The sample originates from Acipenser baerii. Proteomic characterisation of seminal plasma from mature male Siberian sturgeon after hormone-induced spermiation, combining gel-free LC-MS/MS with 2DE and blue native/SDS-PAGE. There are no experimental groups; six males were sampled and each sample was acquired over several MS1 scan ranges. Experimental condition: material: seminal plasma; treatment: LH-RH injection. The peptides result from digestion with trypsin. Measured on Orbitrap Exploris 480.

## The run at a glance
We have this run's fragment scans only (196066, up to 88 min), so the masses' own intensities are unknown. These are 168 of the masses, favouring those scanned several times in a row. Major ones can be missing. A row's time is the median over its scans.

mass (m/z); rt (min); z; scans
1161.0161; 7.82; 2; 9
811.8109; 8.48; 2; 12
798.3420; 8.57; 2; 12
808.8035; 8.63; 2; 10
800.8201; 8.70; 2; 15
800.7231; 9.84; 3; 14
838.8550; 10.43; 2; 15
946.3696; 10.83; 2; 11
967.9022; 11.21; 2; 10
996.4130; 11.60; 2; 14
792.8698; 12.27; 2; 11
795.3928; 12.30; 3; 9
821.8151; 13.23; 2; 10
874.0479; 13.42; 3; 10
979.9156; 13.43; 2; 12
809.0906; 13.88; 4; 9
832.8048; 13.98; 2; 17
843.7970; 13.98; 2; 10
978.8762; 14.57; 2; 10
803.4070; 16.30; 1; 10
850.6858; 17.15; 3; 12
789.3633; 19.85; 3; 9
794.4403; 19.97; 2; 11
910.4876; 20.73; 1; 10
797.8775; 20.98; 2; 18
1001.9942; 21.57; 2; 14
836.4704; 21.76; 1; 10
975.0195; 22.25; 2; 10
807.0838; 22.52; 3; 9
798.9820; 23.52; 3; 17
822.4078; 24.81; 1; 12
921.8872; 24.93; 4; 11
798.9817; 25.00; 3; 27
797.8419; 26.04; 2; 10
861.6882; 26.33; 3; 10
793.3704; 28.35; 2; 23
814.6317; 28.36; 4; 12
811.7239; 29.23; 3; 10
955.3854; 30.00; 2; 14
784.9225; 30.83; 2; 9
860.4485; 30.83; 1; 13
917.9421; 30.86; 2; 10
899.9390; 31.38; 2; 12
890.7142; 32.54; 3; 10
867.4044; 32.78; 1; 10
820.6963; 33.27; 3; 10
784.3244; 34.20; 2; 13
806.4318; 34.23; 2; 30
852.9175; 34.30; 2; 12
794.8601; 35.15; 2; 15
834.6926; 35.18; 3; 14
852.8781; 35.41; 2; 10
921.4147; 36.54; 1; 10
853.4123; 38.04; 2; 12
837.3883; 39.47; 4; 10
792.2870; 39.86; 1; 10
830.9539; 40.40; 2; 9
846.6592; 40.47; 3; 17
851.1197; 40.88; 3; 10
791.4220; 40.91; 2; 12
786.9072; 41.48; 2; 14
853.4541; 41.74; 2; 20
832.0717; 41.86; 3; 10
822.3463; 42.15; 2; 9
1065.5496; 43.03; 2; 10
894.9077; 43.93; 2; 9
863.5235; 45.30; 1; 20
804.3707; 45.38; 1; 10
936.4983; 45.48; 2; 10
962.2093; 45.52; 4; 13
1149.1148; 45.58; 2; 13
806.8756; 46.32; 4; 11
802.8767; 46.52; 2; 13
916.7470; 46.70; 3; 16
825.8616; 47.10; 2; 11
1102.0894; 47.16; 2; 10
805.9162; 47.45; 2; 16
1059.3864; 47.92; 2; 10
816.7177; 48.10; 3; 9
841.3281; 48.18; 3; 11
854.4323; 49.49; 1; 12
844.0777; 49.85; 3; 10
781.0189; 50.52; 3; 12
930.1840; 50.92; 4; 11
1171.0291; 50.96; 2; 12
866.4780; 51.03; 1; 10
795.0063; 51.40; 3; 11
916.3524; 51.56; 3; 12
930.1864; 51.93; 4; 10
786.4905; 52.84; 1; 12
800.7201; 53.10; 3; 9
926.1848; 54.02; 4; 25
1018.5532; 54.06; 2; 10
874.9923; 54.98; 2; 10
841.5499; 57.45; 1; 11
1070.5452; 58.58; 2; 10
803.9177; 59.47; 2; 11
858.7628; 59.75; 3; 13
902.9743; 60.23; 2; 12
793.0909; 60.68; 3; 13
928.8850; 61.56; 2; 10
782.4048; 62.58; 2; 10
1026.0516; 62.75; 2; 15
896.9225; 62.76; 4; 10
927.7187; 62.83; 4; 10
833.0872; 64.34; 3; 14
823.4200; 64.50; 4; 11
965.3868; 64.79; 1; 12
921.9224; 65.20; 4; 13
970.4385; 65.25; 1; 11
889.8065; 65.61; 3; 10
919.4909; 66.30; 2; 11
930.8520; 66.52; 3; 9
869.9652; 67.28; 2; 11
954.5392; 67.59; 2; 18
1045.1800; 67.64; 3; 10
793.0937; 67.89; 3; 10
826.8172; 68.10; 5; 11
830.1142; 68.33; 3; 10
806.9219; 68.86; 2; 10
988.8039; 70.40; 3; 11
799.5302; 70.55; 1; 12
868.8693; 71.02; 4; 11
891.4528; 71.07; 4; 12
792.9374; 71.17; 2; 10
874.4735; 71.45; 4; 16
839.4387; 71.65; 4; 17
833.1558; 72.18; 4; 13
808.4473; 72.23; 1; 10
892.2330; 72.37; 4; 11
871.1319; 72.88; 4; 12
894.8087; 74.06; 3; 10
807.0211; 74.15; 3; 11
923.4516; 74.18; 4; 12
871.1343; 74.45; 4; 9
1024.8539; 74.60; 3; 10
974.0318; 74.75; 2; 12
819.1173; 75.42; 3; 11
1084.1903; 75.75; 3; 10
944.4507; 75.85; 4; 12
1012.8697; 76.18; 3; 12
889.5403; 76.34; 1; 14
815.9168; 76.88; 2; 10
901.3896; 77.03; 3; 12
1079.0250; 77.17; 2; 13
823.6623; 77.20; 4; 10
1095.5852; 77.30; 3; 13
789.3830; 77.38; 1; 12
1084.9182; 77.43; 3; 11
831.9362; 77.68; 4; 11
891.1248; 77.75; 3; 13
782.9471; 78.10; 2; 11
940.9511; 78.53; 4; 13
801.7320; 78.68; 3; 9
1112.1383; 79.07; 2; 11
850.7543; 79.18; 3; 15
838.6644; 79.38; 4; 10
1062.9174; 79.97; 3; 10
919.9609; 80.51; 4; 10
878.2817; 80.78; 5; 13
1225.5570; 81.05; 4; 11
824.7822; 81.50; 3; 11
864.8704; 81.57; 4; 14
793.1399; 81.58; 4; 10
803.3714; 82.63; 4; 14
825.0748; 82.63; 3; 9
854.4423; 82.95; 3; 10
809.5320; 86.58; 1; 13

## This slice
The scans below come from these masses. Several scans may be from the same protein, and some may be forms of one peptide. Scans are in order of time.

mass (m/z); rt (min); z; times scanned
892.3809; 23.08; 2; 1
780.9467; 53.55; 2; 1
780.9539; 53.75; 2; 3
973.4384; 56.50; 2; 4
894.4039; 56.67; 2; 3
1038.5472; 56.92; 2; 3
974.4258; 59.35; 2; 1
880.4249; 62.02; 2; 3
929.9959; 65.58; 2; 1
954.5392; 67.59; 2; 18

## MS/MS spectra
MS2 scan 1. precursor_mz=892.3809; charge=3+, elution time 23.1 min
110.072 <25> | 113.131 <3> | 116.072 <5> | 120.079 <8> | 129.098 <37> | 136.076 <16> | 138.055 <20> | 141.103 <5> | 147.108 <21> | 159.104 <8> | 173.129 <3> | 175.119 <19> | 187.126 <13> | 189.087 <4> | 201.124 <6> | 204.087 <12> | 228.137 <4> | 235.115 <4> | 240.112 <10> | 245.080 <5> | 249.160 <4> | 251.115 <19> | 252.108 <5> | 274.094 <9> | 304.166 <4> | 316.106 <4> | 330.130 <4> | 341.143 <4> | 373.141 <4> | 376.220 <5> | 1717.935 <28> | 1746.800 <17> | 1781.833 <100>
Rank 1: unassigned

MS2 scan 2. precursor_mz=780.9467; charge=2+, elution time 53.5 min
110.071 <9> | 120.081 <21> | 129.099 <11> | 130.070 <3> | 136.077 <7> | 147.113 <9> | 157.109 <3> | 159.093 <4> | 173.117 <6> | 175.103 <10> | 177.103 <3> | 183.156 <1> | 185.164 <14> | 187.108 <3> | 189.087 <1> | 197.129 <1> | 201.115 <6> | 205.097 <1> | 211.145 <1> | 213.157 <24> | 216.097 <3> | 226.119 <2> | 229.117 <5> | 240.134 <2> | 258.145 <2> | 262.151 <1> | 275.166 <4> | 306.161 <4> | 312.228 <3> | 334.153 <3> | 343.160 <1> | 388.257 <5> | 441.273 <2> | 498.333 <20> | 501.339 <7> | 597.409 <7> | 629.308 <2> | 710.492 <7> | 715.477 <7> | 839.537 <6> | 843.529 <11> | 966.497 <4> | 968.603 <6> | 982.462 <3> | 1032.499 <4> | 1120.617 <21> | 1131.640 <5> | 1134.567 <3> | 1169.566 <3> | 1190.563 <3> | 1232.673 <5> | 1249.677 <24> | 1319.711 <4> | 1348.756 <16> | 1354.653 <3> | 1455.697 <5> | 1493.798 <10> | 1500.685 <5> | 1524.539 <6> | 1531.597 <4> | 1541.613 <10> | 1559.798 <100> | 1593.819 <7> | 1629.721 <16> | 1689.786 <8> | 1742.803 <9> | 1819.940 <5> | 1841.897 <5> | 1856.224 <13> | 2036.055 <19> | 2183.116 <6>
Rank 1: VLVENYQTILLQK
Estimated probability: 0.90
Protein: Mesothelin-like protein (AOXY_G15435, A0AAD8G4P4, Acipenser oxyrinchus)
Identified fragments: 147.113 = y1; 388.257 = y3; 501.339 = y4; 715.477 = y6; 843.529 = y7; 1120.617 = y9; 1249.677 = y10; 1348.756 = y11; 213.157 = b2; 312.228 = b3; 441.273 = b4; 258.145 = y2-NH3; 1232.673 = y10-NH3; 185.164 = a2; 343.160 = VEN internal; 136.077 = imm. Y

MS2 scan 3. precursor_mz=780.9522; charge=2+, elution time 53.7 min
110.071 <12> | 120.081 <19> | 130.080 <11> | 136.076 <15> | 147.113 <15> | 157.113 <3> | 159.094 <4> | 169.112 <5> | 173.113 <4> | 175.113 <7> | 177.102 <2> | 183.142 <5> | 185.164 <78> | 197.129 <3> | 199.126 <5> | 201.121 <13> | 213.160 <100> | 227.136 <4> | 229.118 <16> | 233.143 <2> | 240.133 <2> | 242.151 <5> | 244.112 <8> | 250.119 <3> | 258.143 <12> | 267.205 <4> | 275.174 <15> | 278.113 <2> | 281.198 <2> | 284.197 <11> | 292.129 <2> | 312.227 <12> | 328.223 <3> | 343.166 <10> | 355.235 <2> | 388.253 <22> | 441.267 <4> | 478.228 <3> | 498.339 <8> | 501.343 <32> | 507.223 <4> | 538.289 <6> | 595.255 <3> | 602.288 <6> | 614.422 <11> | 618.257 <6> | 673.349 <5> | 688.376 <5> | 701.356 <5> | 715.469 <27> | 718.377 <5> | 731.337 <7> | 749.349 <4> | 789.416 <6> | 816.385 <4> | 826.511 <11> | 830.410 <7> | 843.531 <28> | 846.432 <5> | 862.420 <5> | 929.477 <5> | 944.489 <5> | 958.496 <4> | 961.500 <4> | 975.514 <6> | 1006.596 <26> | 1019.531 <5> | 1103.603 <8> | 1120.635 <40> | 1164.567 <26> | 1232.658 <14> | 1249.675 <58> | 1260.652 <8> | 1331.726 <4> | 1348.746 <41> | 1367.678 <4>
The same precursor as scan 2 and at about the same time. The peaks in common include scan 2's y1, y3, y4, y6, y7, y9, y10 and y11.
Rank 1: VLVENYQTILLQK
Estimated probability: 0.99
Protein: Mesothelin-like protein (AOXY_G15435, A0AAD8G4P4, Acipenser oxyrinchus)
Identified fragments: 147.113 = y1; 275.174 = y2; 388.253 = y3; 501.343 = y4; 614.422 = y5; 715.469 = y6; 843.531 = y7; 1006.596 = y8; 1120.635 = y9; 1249.675 = y10; 1348.746 = y11; 213.160 = b2; 312.227 = b3; 441.267 = b4; 718.377 = b6; 846.432 = b7; 258.143 = y2-NH3; 826.511 = y7-NH3; 1103.603 = y9-NH3; 1232.658 = y10-NH3; 1331.726 = y11-NH3; 538.289 = b5-NH3; 701.356 = b6-NH3; 929.477 = b8-H2O; 185.164 = a2; 229.118 = VE internal; 242.151 = LQ internal; 250.119 = NY-CO internal; 278.113 = NY internal; 292.129 = YQ internal; 328.223 = TIL internal; 355.235 = LLQ internal; 507.223 = NYQT internal; 136.076 = imm. Y

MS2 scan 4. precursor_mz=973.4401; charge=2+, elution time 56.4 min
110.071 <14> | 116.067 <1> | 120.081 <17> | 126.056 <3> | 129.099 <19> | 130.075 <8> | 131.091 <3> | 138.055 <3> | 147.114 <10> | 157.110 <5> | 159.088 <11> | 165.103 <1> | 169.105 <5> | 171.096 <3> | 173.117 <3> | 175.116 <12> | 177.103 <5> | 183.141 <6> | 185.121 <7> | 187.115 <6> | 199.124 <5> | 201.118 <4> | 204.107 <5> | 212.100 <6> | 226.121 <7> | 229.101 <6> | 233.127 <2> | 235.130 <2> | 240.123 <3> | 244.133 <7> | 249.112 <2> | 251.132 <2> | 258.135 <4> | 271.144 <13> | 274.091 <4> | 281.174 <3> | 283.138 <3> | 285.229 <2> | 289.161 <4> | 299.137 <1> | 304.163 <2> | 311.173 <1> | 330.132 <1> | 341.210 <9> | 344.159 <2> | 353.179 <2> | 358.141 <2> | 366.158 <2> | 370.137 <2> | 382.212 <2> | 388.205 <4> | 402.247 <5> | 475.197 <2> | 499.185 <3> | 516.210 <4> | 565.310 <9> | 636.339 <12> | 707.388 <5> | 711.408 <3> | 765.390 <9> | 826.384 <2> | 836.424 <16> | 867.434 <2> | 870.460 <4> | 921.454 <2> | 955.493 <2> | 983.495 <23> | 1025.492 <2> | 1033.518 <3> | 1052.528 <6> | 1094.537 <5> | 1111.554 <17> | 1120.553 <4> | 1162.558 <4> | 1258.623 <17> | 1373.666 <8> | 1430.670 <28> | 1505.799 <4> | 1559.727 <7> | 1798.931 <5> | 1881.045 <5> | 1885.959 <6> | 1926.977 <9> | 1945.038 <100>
Rank 1: SANNEGDFQFAEAYLNR
Estimated probability: 0.99
Protein: Collagenase 3-like (MMP13, A0AAD8DIU0, Acipenser oxyrinchus)
Identified fragments: 175.116 = y1; 289.161 = y2; 402.247 = y3; 565.310 = y4; 636.339 = y5; 765.390 = y6; 836.424 = y7; 983.495 = y8; 1111.554 = y9; 1258.623 = y10; 1373.666 = y11; 1430.670 = y12; 1559.727 = y13; 516.210 = b5; 157.110 = y1-H2O; 1094.537 = y9-NH3; 370.137 = b4-NH3; 499.185 = b5-NH3; 120.081 = imm. F

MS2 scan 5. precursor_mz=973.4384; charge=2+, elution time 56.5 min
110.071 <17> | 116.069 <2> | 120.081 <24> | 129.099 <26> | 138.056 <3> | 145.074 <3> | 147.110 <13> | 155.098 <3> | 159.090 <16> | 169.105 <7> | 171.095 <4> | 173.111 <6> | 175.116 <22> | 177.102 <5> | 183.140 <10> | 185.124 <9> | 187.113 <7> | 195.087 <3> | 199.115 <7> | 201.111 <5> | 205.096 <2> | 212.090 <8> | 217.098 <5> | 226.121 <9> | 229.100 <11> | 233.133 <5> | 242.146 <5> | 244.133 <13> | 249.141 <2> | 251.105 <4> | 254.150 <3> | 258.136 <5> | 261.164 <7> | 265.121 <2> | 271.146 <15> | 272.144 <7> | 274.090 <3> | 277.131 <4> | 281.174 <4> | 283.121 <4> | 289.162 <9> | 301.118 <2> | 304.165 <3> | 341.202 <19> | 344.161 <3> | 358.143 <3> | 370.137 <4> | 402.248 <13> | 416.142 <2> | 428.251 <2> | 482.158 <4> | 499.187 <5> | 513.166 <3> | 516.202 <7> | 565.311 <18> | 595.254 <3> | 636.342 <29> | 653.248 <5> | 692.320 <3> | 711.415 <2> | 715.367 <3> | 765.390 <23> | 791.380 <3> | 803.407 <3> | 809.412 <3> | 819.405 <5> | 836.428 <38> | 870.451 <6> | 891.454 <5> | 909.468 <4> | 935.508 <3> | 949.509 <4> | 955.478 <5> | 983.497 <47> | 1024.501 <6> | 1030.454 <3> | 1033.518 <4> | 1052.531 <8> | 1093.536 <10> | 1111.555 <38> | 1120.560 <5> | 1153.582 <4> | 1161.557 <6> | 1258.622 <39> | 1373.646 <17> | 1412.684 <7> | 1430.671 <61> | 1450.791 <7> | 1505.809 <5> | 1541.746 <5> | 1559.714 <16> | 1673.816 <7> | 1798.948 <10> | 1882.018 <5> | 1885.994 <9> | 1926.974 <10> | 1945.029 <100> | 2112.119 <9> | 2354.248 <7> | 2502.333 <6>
Same precursor as scan 4 and at about the same time. The peaks in common include scan 4's y6, y7, y8, y9, y10, y11, y12 and y13.
Rank 1: SANNEGDFQFAEAYLNR
Estimated probability: 0.99
Protein: Collagenase 3-like (MMP13, A0AAD8DIU0, Acipenser oxyrinchus)
Identified fragments: 175.116 = y1; 289.162 = y2; 402.248 = y3; 565.311 = y4; 636.342 = y5; 765.390 = y6; 836.428 = y7; 983.497 = y8; 1111.555 = y9; 1258.622 = y10; 1373.646 = y11; 1430.671 = y12; 1559.714 = y13; 516.202 = b5; 819.405 = y7-NH3; 1093.536 = y9-H2O; 370.137 = b4-NH3; 416.142 = NEGD internal; 120.081 = imm. F

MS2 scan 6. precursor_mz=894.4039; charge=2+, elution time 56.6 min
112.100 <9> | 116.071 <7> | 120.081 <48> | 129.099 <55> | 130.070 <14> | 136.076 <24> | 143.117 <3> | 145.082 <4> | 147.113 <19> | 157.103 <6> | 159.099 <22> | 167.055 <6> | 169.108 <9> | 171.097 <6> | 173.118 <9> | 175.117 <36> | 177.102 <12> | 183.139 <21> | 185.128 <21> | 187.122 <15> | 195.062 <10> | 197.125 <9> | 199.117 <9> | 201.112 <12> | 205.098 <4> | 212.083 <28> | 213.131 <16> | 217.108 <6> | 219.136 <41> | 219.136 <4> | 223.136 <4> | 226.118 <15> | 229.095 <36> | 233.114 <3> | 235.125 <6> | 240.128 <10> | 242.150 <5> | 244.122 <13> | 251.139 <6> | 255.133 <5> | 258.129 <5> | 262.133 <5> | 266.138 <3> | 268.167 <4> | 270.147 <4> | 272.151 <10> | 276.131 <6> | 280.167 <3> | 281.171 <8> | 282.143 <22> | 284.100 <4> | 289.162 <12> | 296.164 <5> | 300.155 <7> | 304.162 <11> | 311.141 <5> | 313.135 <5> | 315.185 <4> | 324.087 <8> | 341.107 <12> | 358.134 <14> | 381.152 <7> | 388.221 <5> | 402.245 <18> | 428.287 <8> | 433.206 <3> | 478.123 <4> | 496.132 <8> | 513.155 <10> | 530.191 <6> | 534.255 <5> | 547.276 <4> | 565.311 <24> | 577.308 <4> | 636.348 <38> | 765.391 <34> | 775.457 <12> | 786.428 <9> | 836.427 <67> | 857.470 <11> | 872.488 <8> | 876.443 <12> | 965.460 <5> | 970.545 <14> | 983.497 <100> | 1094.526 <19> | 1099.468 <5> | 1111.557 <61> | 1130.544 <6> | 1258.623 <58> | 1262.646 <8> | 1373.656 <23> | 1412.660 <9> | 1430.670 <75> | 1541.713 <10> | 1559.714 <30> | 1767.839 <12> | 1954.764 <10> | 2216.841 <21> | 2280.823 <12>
Against scan 5, the neutral mass is about 158.07 Da lighter. Shared peaks include that scan's y6, y7, y8, y9, y10, y11, y12 and y13. Moved by the same mass: scan 5's b5 to 358.134 (b3 here).
Rank 1: NNEGDFQFAEAYLNR
Estimated probability: 0.99
Protein: Collagenase 3-like (MMP13, A0AAD8DIU0, Acipenser oxyrinchus)
Identified fragments: 175.117 = y1; 289.162 = y2; 402.245 = y3; 565.311 = y4; 636.348 = y5; 765.391 = y6; 836.427 = y7; 983.497 = y8; 1111.557 = y9; 1258.623 = y10; 1373.656 = y11; 1430.670 = y12; 1559.714 = y13; 229.095 = b2; 358.134 = b3; 530.191 = b5; 1094.526 = y9-NH3; 547.276 = y9-H2O 2+; 1412.660 = y12-H2O; 1541.713 = y13-H2O; 341.107 = b3-NH3; 513.155 = b5-NH3; 120.081 = imm. F; 136.076 = imm. Y

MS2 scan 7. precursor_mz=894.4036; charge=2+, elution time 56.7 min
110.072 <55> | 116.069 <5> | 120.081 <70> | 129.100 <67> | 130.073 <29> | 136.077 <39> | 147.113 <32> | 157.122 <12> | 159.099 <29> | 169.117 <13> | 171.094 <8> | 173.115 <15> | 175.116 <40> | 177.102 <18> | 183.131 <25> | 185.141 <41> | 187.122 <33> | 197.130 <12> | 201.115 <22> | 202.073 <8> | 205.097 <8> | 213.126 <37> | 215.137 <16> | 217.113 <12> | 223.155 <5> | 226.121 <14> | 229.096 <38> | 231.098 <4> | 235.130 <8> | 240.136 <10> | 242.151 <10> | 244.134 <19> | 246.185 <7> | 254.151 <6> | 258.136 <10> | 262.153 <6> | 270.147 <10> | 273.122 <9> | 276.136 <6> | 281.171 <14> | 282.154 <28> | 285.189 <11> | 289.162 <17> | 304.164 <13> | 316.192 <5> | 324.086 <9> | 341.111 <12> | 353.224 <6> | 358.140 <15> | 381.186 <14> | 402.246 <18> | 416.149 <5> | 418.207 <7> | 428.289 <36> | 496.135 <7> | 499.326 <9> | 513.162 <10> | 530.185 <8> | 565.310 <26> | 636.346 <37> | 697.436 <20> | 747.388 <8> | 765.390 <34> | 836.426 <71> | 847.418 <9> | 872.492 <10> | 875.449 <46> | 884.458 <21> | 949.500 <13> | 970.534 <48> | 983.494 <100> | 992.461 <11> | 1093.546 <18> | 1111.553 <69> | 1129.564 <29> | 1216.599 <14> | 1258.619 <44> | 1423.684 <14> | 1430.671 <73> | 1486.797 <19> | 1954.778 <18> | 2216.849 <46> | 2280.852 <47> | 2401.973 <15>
Same precursor as scan 6 and at about the same time. The peaks in common include that scan's y4, y5, y6, y7, y8, y9, y10 and y12.
Rank 1: NNEGDFQFAEAYLNR
Estimated probability: 0.99
Protein: Collagenase 3-like (MMP13, A0AAD8DIU0, Acipenser oxyrinchus)
Identified fragments: 289.162 = y2; 402.246 = y3; 565.310 = y4; 636.346 = y5; 765.390 = y6; 836.426 = y7; 983.494 = y8; 1111.553 = y9; 1258.619 = y10; 1430.671 = y12; 229.096 = b2; 358.140 = b3; 530.185 = b5; 1093.546 = y9-H2O; 341.111 = b3-NH3; 513.162 = b5-NH3; 120.081 = imm. F; 136.077 = imm. Y

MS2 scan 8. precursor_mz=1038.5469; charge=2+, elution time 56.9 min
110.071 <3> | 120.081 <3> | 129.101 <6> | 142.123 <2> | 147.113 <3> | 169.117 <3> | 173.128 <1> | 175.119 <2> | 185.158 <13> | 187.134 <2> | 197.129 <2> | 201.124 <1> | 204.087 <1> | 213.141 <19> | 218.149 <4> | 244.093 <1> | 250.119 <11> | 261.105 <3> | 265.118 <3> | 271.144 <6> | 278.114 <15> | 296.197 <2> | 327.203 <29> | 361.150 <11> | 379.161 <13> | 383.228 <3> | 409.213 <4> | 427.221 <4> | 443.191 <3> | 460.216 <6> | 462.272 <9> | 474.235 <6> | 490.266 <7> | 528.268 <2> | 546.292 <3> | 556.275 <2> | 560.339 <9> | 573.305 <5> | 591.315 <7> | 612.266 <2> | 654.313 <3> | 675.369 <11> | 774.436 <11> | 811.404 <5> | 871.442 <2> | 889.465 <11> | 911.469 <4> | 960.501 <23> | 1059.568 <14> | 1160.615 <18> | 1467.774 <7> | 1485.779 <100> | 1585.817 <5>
Rank 1: IVNYTPDLTVADVDQTIAK
Estimated probability: 0.99
Protein: Collagenase 3-like (MMP13, A0AAD8DIU0, Acipenser oxyrinchus)
Identified fragments: 147.113 = y1; 218.149 = y2; 560.339 = y5; 675.369 = y6; 774.436 = y7; 889.465 = y8; 960.501 = y9; 1059.568 = y10; 1160.615 = y11; 1485.779 = y14; 327.203 = b3; 490.266 = b4; 591.315 = b5; 129.101 = y1-H2O; 201.124 = y2-NH3; 1467.774 = y14-H2O; 573.305 = b5-H2O; 462.272 = a4; 244.093 = DQ internal; 250.119 = NY-CO internal; 265.118 = YT internal; 278.114 = NY internal; 361.150 = NYT-H2O internal; 379.161 = NYT internal; 427.221 = TPDL internal

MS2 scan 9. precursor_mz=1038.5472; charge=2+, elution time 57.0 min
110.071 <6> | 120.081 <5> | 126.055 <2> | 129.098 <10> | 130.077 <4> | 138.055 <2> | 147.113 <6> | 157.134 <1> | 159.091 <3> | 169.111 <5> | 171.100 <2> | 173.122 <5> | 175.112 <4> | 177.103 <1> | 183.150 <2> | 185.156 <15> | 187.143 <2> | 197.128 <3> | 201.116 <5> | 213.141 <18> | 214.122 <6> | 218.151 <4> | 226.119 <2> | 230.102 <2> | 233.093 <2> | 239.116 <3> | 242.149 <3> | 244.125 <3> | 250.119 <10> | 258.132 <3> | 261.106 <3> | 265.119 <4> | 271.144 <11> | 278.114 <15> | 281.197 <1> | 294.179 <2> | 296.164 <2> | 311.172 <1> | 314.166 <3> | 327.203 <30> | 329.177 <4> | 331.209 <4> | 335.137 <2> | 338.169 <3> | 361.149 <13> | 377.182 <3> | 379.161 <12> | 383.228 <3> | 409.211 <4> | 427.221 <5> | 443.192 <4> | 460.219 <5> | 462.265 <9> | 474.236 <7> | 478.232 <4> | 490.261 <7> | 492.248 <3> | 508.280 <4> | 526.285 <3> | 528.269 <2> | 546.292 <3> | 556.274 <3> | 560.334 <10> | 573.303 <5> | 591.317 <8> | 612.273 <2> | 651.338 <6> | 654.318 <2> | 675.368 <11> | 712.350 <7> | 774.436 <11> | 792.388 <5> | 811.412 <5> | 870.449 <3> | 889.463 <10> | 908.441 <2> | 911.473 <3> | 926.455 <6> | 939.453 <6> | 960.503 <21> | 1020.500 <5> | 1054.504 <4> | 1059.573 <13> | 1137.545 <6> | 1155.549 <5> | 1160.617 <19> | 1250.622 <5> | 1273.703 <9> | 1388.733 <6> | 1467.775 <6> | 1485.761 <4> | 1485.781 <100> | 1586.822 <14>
Same precursor as scan 8 and at about the same time. The peaks in common include that scan's y2, y6, y7, y8, y9, y10, y11 and y14.
Rank 1: IVNYTPDLTVADVDQTIAK
Estimated probability: 0.99
Protein: Collagenase 3-like (MMP13, A0AAD8DIU0, Acipenser oxyrinchus)
Identified fragments: 147.113 = y1; 218.151 = y2; 675.368 = y6; 774.436 = y7; 889.463 = y8; 960.503 = y9; 1059.573 = y10; 1160.617 = y11; 1273.703 = y12; 1388.733 = y13; 1485.781 = y14; 1586.822 = y15; 327.203 = b3; 490.261 = b4; 591.317 = b5; 1467.775 = y14-H2O; 573.303 = b5-H2O; 250.119 = NY-CO internal; 265.119 = YT internal; 278.114 = NY internal; 361.149 = NYT-H2O internal; 377.182 = VNY internal; 379.161 = NYT internal; 427.221 = TPDL internal; 478.232 = VNYT internal; 526.285 = PDLTV internal

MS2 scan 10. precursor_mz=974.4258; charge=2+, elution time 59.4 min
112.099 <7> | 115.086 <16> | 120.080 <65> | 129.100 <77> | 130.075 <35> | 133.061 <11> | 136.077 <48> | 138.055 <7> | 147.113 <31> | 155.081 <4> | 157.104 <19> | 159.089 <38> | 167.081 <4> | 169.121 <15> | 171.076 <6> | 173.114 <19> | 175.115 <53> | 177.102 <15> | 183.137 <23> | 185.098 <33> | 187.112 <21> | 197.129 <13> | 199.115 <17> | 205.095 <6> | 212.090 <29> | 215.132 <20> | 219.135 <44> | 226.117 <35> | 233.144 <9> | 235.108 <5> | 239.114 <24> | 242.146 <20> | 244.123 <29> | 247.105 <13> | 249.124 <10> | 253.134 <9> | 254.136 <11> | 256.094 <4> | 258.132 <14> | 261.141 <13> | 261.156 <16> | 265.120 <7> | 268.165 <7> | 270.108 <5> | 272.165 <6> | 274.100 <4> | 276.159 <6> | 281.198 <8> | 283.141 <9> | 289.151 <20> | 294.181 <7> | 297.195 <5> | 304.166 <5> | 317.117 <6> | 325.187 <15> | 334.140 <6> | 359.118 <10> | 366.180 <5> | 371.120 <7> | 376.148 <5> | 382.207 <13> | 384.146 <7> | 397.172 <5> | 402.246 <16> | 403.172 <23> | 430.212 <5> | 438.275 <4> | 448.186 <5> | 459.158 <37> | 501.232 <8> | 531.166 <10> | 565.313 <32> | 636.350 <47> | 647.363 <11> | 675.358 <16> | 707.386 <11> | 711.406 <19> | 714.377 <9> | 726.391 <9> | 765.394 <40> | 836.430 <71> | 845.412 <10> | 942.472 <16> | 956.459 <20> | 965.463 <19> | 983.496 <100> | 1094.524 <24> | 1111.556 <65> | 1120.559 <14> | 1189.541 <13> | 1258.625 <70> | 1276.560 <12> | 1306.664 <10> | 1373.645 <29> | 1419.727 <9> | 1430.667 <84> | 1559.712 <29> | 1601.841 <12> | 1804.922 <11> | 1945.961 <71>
Rank 1: SAN(deam)NEGDFQFAEAYLNR as its M+1 isotope
Estimated probability: 0.50
Other contenders: SAN(deam)N(deam)EGDFQFAEAYLNR, probability 0.25; SANN(deam)EGDFQFAEAYLNR as its M+1 isotope, probability 0.10
The 1 Da shift has two readings: isotope or deamidation.
Protein: Collagenase 3-like (MMP13, A0AAD8DIU0, Acipenser oxyrinchus)
Identified fragments (first sequence): 402.246 = y3; 565.313 = y4; 636.350 = y5; 765.394 = y6; 836.430 = y7; 983.496 = y8; 1111.556 = y9; 1258.625 = y10; 1373.645 = y11; 1430.667 = y12; 1559.712 = y13; 274.100 = b3; 1094.524 = y9-NH3; 256.094 = b3-H2O; 371.120 = b4-NH3; 359.118 = N(deam)NE internal; 448.186 = GDFQ internal; 120.080 = imm. F; 136.077 = imm. Y

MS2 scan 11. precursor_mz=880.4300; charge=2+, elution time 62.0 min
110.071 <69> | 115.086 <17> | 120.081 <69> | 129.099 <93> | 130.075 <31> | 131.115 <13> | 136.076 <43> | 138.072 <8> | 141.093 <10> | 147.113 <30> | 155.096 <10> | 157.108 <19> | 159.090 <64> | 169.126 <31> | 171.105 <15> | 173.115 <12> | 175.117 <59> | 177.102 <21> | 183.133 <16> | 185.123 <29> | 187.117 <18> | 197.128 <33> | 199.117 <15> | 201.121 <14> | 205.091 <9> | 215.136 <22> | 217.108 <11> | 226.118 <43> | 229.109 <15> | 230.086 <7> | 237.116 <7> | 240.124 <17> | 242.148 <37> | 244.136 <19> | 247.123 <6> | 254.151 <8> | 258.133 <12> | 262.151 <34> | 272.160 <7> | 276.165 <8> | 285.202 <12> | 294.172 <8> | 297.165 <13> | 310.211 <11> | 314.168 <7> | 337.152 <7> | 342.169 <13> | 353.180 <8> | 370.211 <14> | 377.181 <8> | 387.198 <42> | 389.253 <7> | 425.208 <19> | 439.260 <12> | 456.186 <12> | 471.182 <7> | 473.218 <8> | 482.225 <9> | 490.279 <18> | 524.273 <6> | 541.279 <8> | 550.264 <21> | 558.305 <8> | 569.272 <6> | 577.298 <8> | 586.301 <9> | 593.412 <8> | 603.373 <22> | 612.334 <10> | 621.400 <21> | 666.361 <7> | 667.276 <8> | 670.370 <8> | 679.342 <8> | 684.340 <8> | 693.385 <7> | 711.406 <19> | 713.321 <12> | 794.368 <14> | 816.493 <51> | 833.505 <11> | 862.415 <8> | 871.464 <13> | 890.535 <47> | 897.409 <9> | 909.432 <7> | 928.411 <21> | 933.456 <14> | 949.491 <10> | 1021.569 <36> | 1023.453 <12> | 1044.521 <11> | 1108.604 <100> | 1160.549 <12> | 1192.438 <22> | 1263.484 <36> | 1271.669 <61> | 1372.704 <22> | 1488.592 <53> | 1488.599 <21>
Rank 1: ASDNTYSMSSILTLTR
Estimated probability: 0.99
Protein: Ig kappa chain C region, A allele (EOD39_11811, A0A444UMU8, Acipenser ruthenus)
Identified fragments: 175.117 = y1; 276.165 = y2; 389.253 = y3; 603.373 = y5; 890.535 = y8; 1021.569 = y9; 1108.604 = y10; 1271.669 = y11; 1372.704 = y12; 157.108 = y1-H2O; 471.182 = b5-H2O; 136.076 = imm. Y

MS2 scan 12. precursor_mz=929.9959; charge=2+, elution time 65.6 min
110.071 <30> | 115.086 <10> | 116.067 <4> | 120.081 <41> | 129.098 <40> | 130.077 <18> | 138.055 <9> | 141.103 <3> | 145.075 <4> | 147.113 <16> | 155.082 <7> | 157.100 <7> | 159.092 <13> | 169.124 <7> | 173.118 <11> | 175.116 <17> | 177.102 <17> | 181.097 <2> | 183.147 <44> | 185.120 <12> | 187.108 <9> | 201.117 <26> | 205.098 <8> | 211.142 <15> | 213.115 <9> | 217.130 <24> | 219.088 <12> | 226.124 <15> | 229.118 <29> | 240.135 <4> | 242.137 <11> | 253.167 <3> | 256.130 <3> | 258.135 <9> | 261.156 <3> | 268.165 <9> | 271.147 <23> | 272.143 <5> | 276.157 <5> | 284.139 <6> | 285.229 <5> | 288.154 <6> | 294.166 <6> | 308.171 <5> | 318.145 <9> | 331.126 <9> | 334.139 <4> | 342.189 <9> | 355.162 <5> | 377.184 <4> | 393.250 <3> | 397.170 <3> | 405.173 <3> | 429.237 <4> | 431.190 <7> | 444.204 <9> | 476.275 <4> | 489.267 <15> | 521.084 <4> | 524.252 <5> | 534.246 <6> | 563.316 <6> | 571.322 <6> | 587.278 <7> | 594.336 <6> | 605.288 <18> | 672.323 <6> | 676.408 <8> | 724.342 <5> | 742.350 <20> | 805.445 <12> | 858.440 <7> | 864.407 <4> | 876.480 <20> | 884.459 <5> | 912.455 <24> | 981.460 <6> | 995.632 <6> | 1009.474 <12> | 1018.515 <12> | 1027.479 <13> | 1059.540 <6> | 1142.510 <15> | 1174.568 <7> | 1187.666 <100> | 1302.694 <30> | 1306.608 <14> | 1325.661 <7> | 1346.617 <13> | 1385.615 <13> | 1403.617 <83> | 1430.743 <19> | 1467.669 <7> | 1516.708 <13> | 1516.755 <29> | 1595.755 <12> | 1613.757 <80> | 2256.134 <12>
Rank 1: VELSGADPTLAELSSTLR
Estimated probability: 0.99
Protein: F-box only protein 7 (EOD39_5534, A0A662YZV0, Acipenser ruthenus)
Identified fragments: 175.116 = y1; 563.316 = y5; 676.408 = y6; 805.445 = y7; 876.480 = y8; 1187.666 = y11; 594.336 = y11 2+; 1302.694 = y12; 1430.743 = y14; 229.118 = b2; 429.237 = b4; 672.323 = b7

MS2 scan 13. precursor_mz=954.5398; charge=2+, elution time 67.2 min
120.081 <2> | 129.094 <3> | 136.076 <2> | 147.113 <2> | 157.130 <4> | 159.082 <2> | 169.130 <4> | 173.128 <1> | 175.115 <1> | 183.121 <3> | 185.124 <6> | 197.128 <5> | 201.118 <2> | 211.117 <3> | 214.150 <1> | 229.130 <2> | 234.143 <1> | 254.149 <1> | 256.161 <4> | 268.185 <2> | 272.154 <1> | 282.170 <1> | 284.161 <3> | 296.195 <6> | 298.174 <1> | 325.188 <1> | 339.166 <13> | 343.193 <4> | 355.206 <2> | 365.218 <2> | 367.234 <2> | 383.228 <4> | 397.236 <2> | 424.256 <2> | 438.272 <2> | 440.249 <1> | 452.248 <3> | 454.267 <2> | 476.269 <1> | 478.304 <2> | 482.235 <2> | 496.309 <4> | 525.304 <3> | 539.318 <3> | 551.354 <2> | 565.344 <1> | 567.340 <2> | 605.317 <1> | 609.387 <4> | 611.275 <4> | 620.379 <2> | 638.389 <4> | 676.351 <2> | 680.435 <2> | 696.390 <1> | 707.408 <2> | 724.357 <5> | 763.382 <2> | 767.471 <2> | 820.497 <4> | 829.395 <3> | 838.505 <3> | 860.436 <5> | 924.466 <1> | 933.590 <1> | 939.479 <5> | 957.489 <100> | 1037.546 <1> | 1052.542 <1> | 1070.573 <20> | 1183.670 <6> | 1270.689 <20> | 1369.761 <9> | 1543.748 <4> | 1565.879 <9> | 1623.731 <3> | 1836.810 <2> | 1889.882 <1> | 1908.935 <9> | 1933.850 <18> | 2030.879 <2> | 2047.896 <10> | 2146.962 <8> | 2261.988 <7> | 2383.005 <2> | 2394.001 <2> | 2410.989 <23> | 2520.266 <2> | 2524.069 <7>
Rank 1: ALASPVVSLLPPSAEELSK
Estimated probability: 0.99
Protein: Ig kappa chain C region, A allele (EOD39_11811, A0A444UMU8, Acipenser ruthenus)
Identified fragments: 147.113 = y1; 234.143 = y2; 476.269 = y4; 605.317 = y5; 676.351 = y6; 763.382 = y7; 860.436 = y8; 957.489 = y9; 1070.573 = y10; 1183.670 = y11; 1270.689 = y12; 1369.761 = y13; 1565.879 = y15; 256.161 = b3; 343.193 = b4; 440.249 = b5; 539.318 = b6; 638.389 = b7; 838.505 = b9; 939.479 = y9-H2O; 325.188 = b4-H2O; 620.379 = b7-H2O; 707.408 = b8-H2O; 820.497 = b9-H2O; 933.590 = b10-H2O; 197.128 = PV internal; 284.161 = SPV internal; 296.195 = PVV internal; 383.228 = SPVV internal

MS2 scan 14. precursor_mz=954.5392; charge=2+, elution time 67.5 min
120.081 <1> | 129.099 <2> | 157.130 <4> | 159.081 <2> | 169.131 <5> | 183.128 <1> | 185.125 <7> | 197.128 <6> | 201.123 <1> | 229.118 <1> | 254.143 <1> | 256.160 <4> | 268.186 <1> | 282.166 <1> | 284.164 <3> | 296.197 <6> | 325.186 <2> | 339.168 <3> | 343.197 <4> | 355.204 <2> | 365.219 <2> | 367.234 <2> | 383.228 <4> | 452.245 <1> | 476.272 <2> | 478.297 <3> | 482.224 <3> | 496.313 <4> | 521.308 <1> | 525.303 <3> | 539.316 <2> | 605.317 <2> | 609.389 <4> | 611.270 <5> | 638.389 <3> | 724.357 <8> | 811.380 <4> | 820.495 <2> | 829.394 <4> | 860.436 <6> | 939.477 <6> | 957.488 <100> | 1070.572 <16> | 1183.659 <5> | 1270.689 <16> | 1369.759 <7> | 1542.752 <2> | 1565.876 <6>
Same precursor as scan 13 and at about the same time. Shared peaks include that scan's y5, y8, y9, y10, y11, y12, y13 and y15.
Rank 1: ALASPVVSLLPPSAEELSK
Estimated probability: 0.99
Protein: Ig kappa chain C region, A allele (EOD39_11811, A0A444UMU8, Acipenser ruthenus)
Identified fragments: 476.272 = y4; 605.317 = y5; 860.436 = y8; 957.488 = y9; 1070.572 = y10; 1183.659 = y11; 1270.689 = y12; 1369.759 = y13; 1565.876 = y15; 343.197 = b4; 539.316 = b6; 638.389 = b7; 939.477 = y9-H2O; 325.186 = b4-H2O; 521.308 = b6-H2O; 820.495 = b9-H2O; 197.128 = PV internal; 201.123 = SL internal; 296.197 = PVV internal; 383.228 = SPVV internal; 482.224 = PPSAE internal; 496.313 = PVVSL internal; 611.270 = PPSAEE internal

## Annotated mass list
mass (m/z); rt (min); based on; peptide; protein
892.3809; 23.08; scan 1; no label; -
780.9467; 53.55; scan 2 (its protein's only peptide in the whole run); VLVENYQTILLQK; Mesothelin-like protein (A0AAD8G4P4) (rests on one peptide)
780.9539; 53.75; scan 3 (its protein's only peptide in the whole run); VLVENYQTILLQK; Mesothelin-like protein (A0AAD8G4P4) (rests on one peptide)
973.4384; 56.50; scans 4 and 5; SANNEGDFQFAEAYLNR; MMP13
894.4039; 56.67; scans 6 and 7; NNEGDFQFAEAYLNR; MMP13
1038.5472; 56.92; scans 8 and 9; IVNYTPDLTVADVDQTIAK; MMP13
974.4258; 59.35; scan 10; SAN(deam)NEGDFQFAEAYLNR as its M+1 isotope (uncertain); MMP13
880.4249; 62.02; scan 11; ASDNTYSMSSILTLTR; Ig kappa chain C region, A allele (A0A444UMU8)
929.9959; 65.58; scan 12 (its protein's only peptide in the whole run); VELSGADPTLAELSSTLR; F-box only protein 7 (A0A662YZV0) (rests on one peptide)
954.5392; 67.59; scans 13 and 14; ALASPVVSLLPPSAEELSK; Ig kappa chain C region, A allele (A0A444UMU8)

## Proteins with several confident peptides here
- Scans 4, 5, 6, 7, 8, 9 and 10: 3 peptides of Collagenase 3-like (MMP13, A0AAD8DIU0, Acipenser oxyrinchus). These scans cover residues 32-48 and 121-139 of its 479 residues.
- Scans 11, 13 and 14: 2 peptides of Ig kappa chain C region, A allele (EOD39_11811, A0A444UMU8, Acipenser ruthenus). These scans cover residues 20-38 and 78-93 of its 127 residues.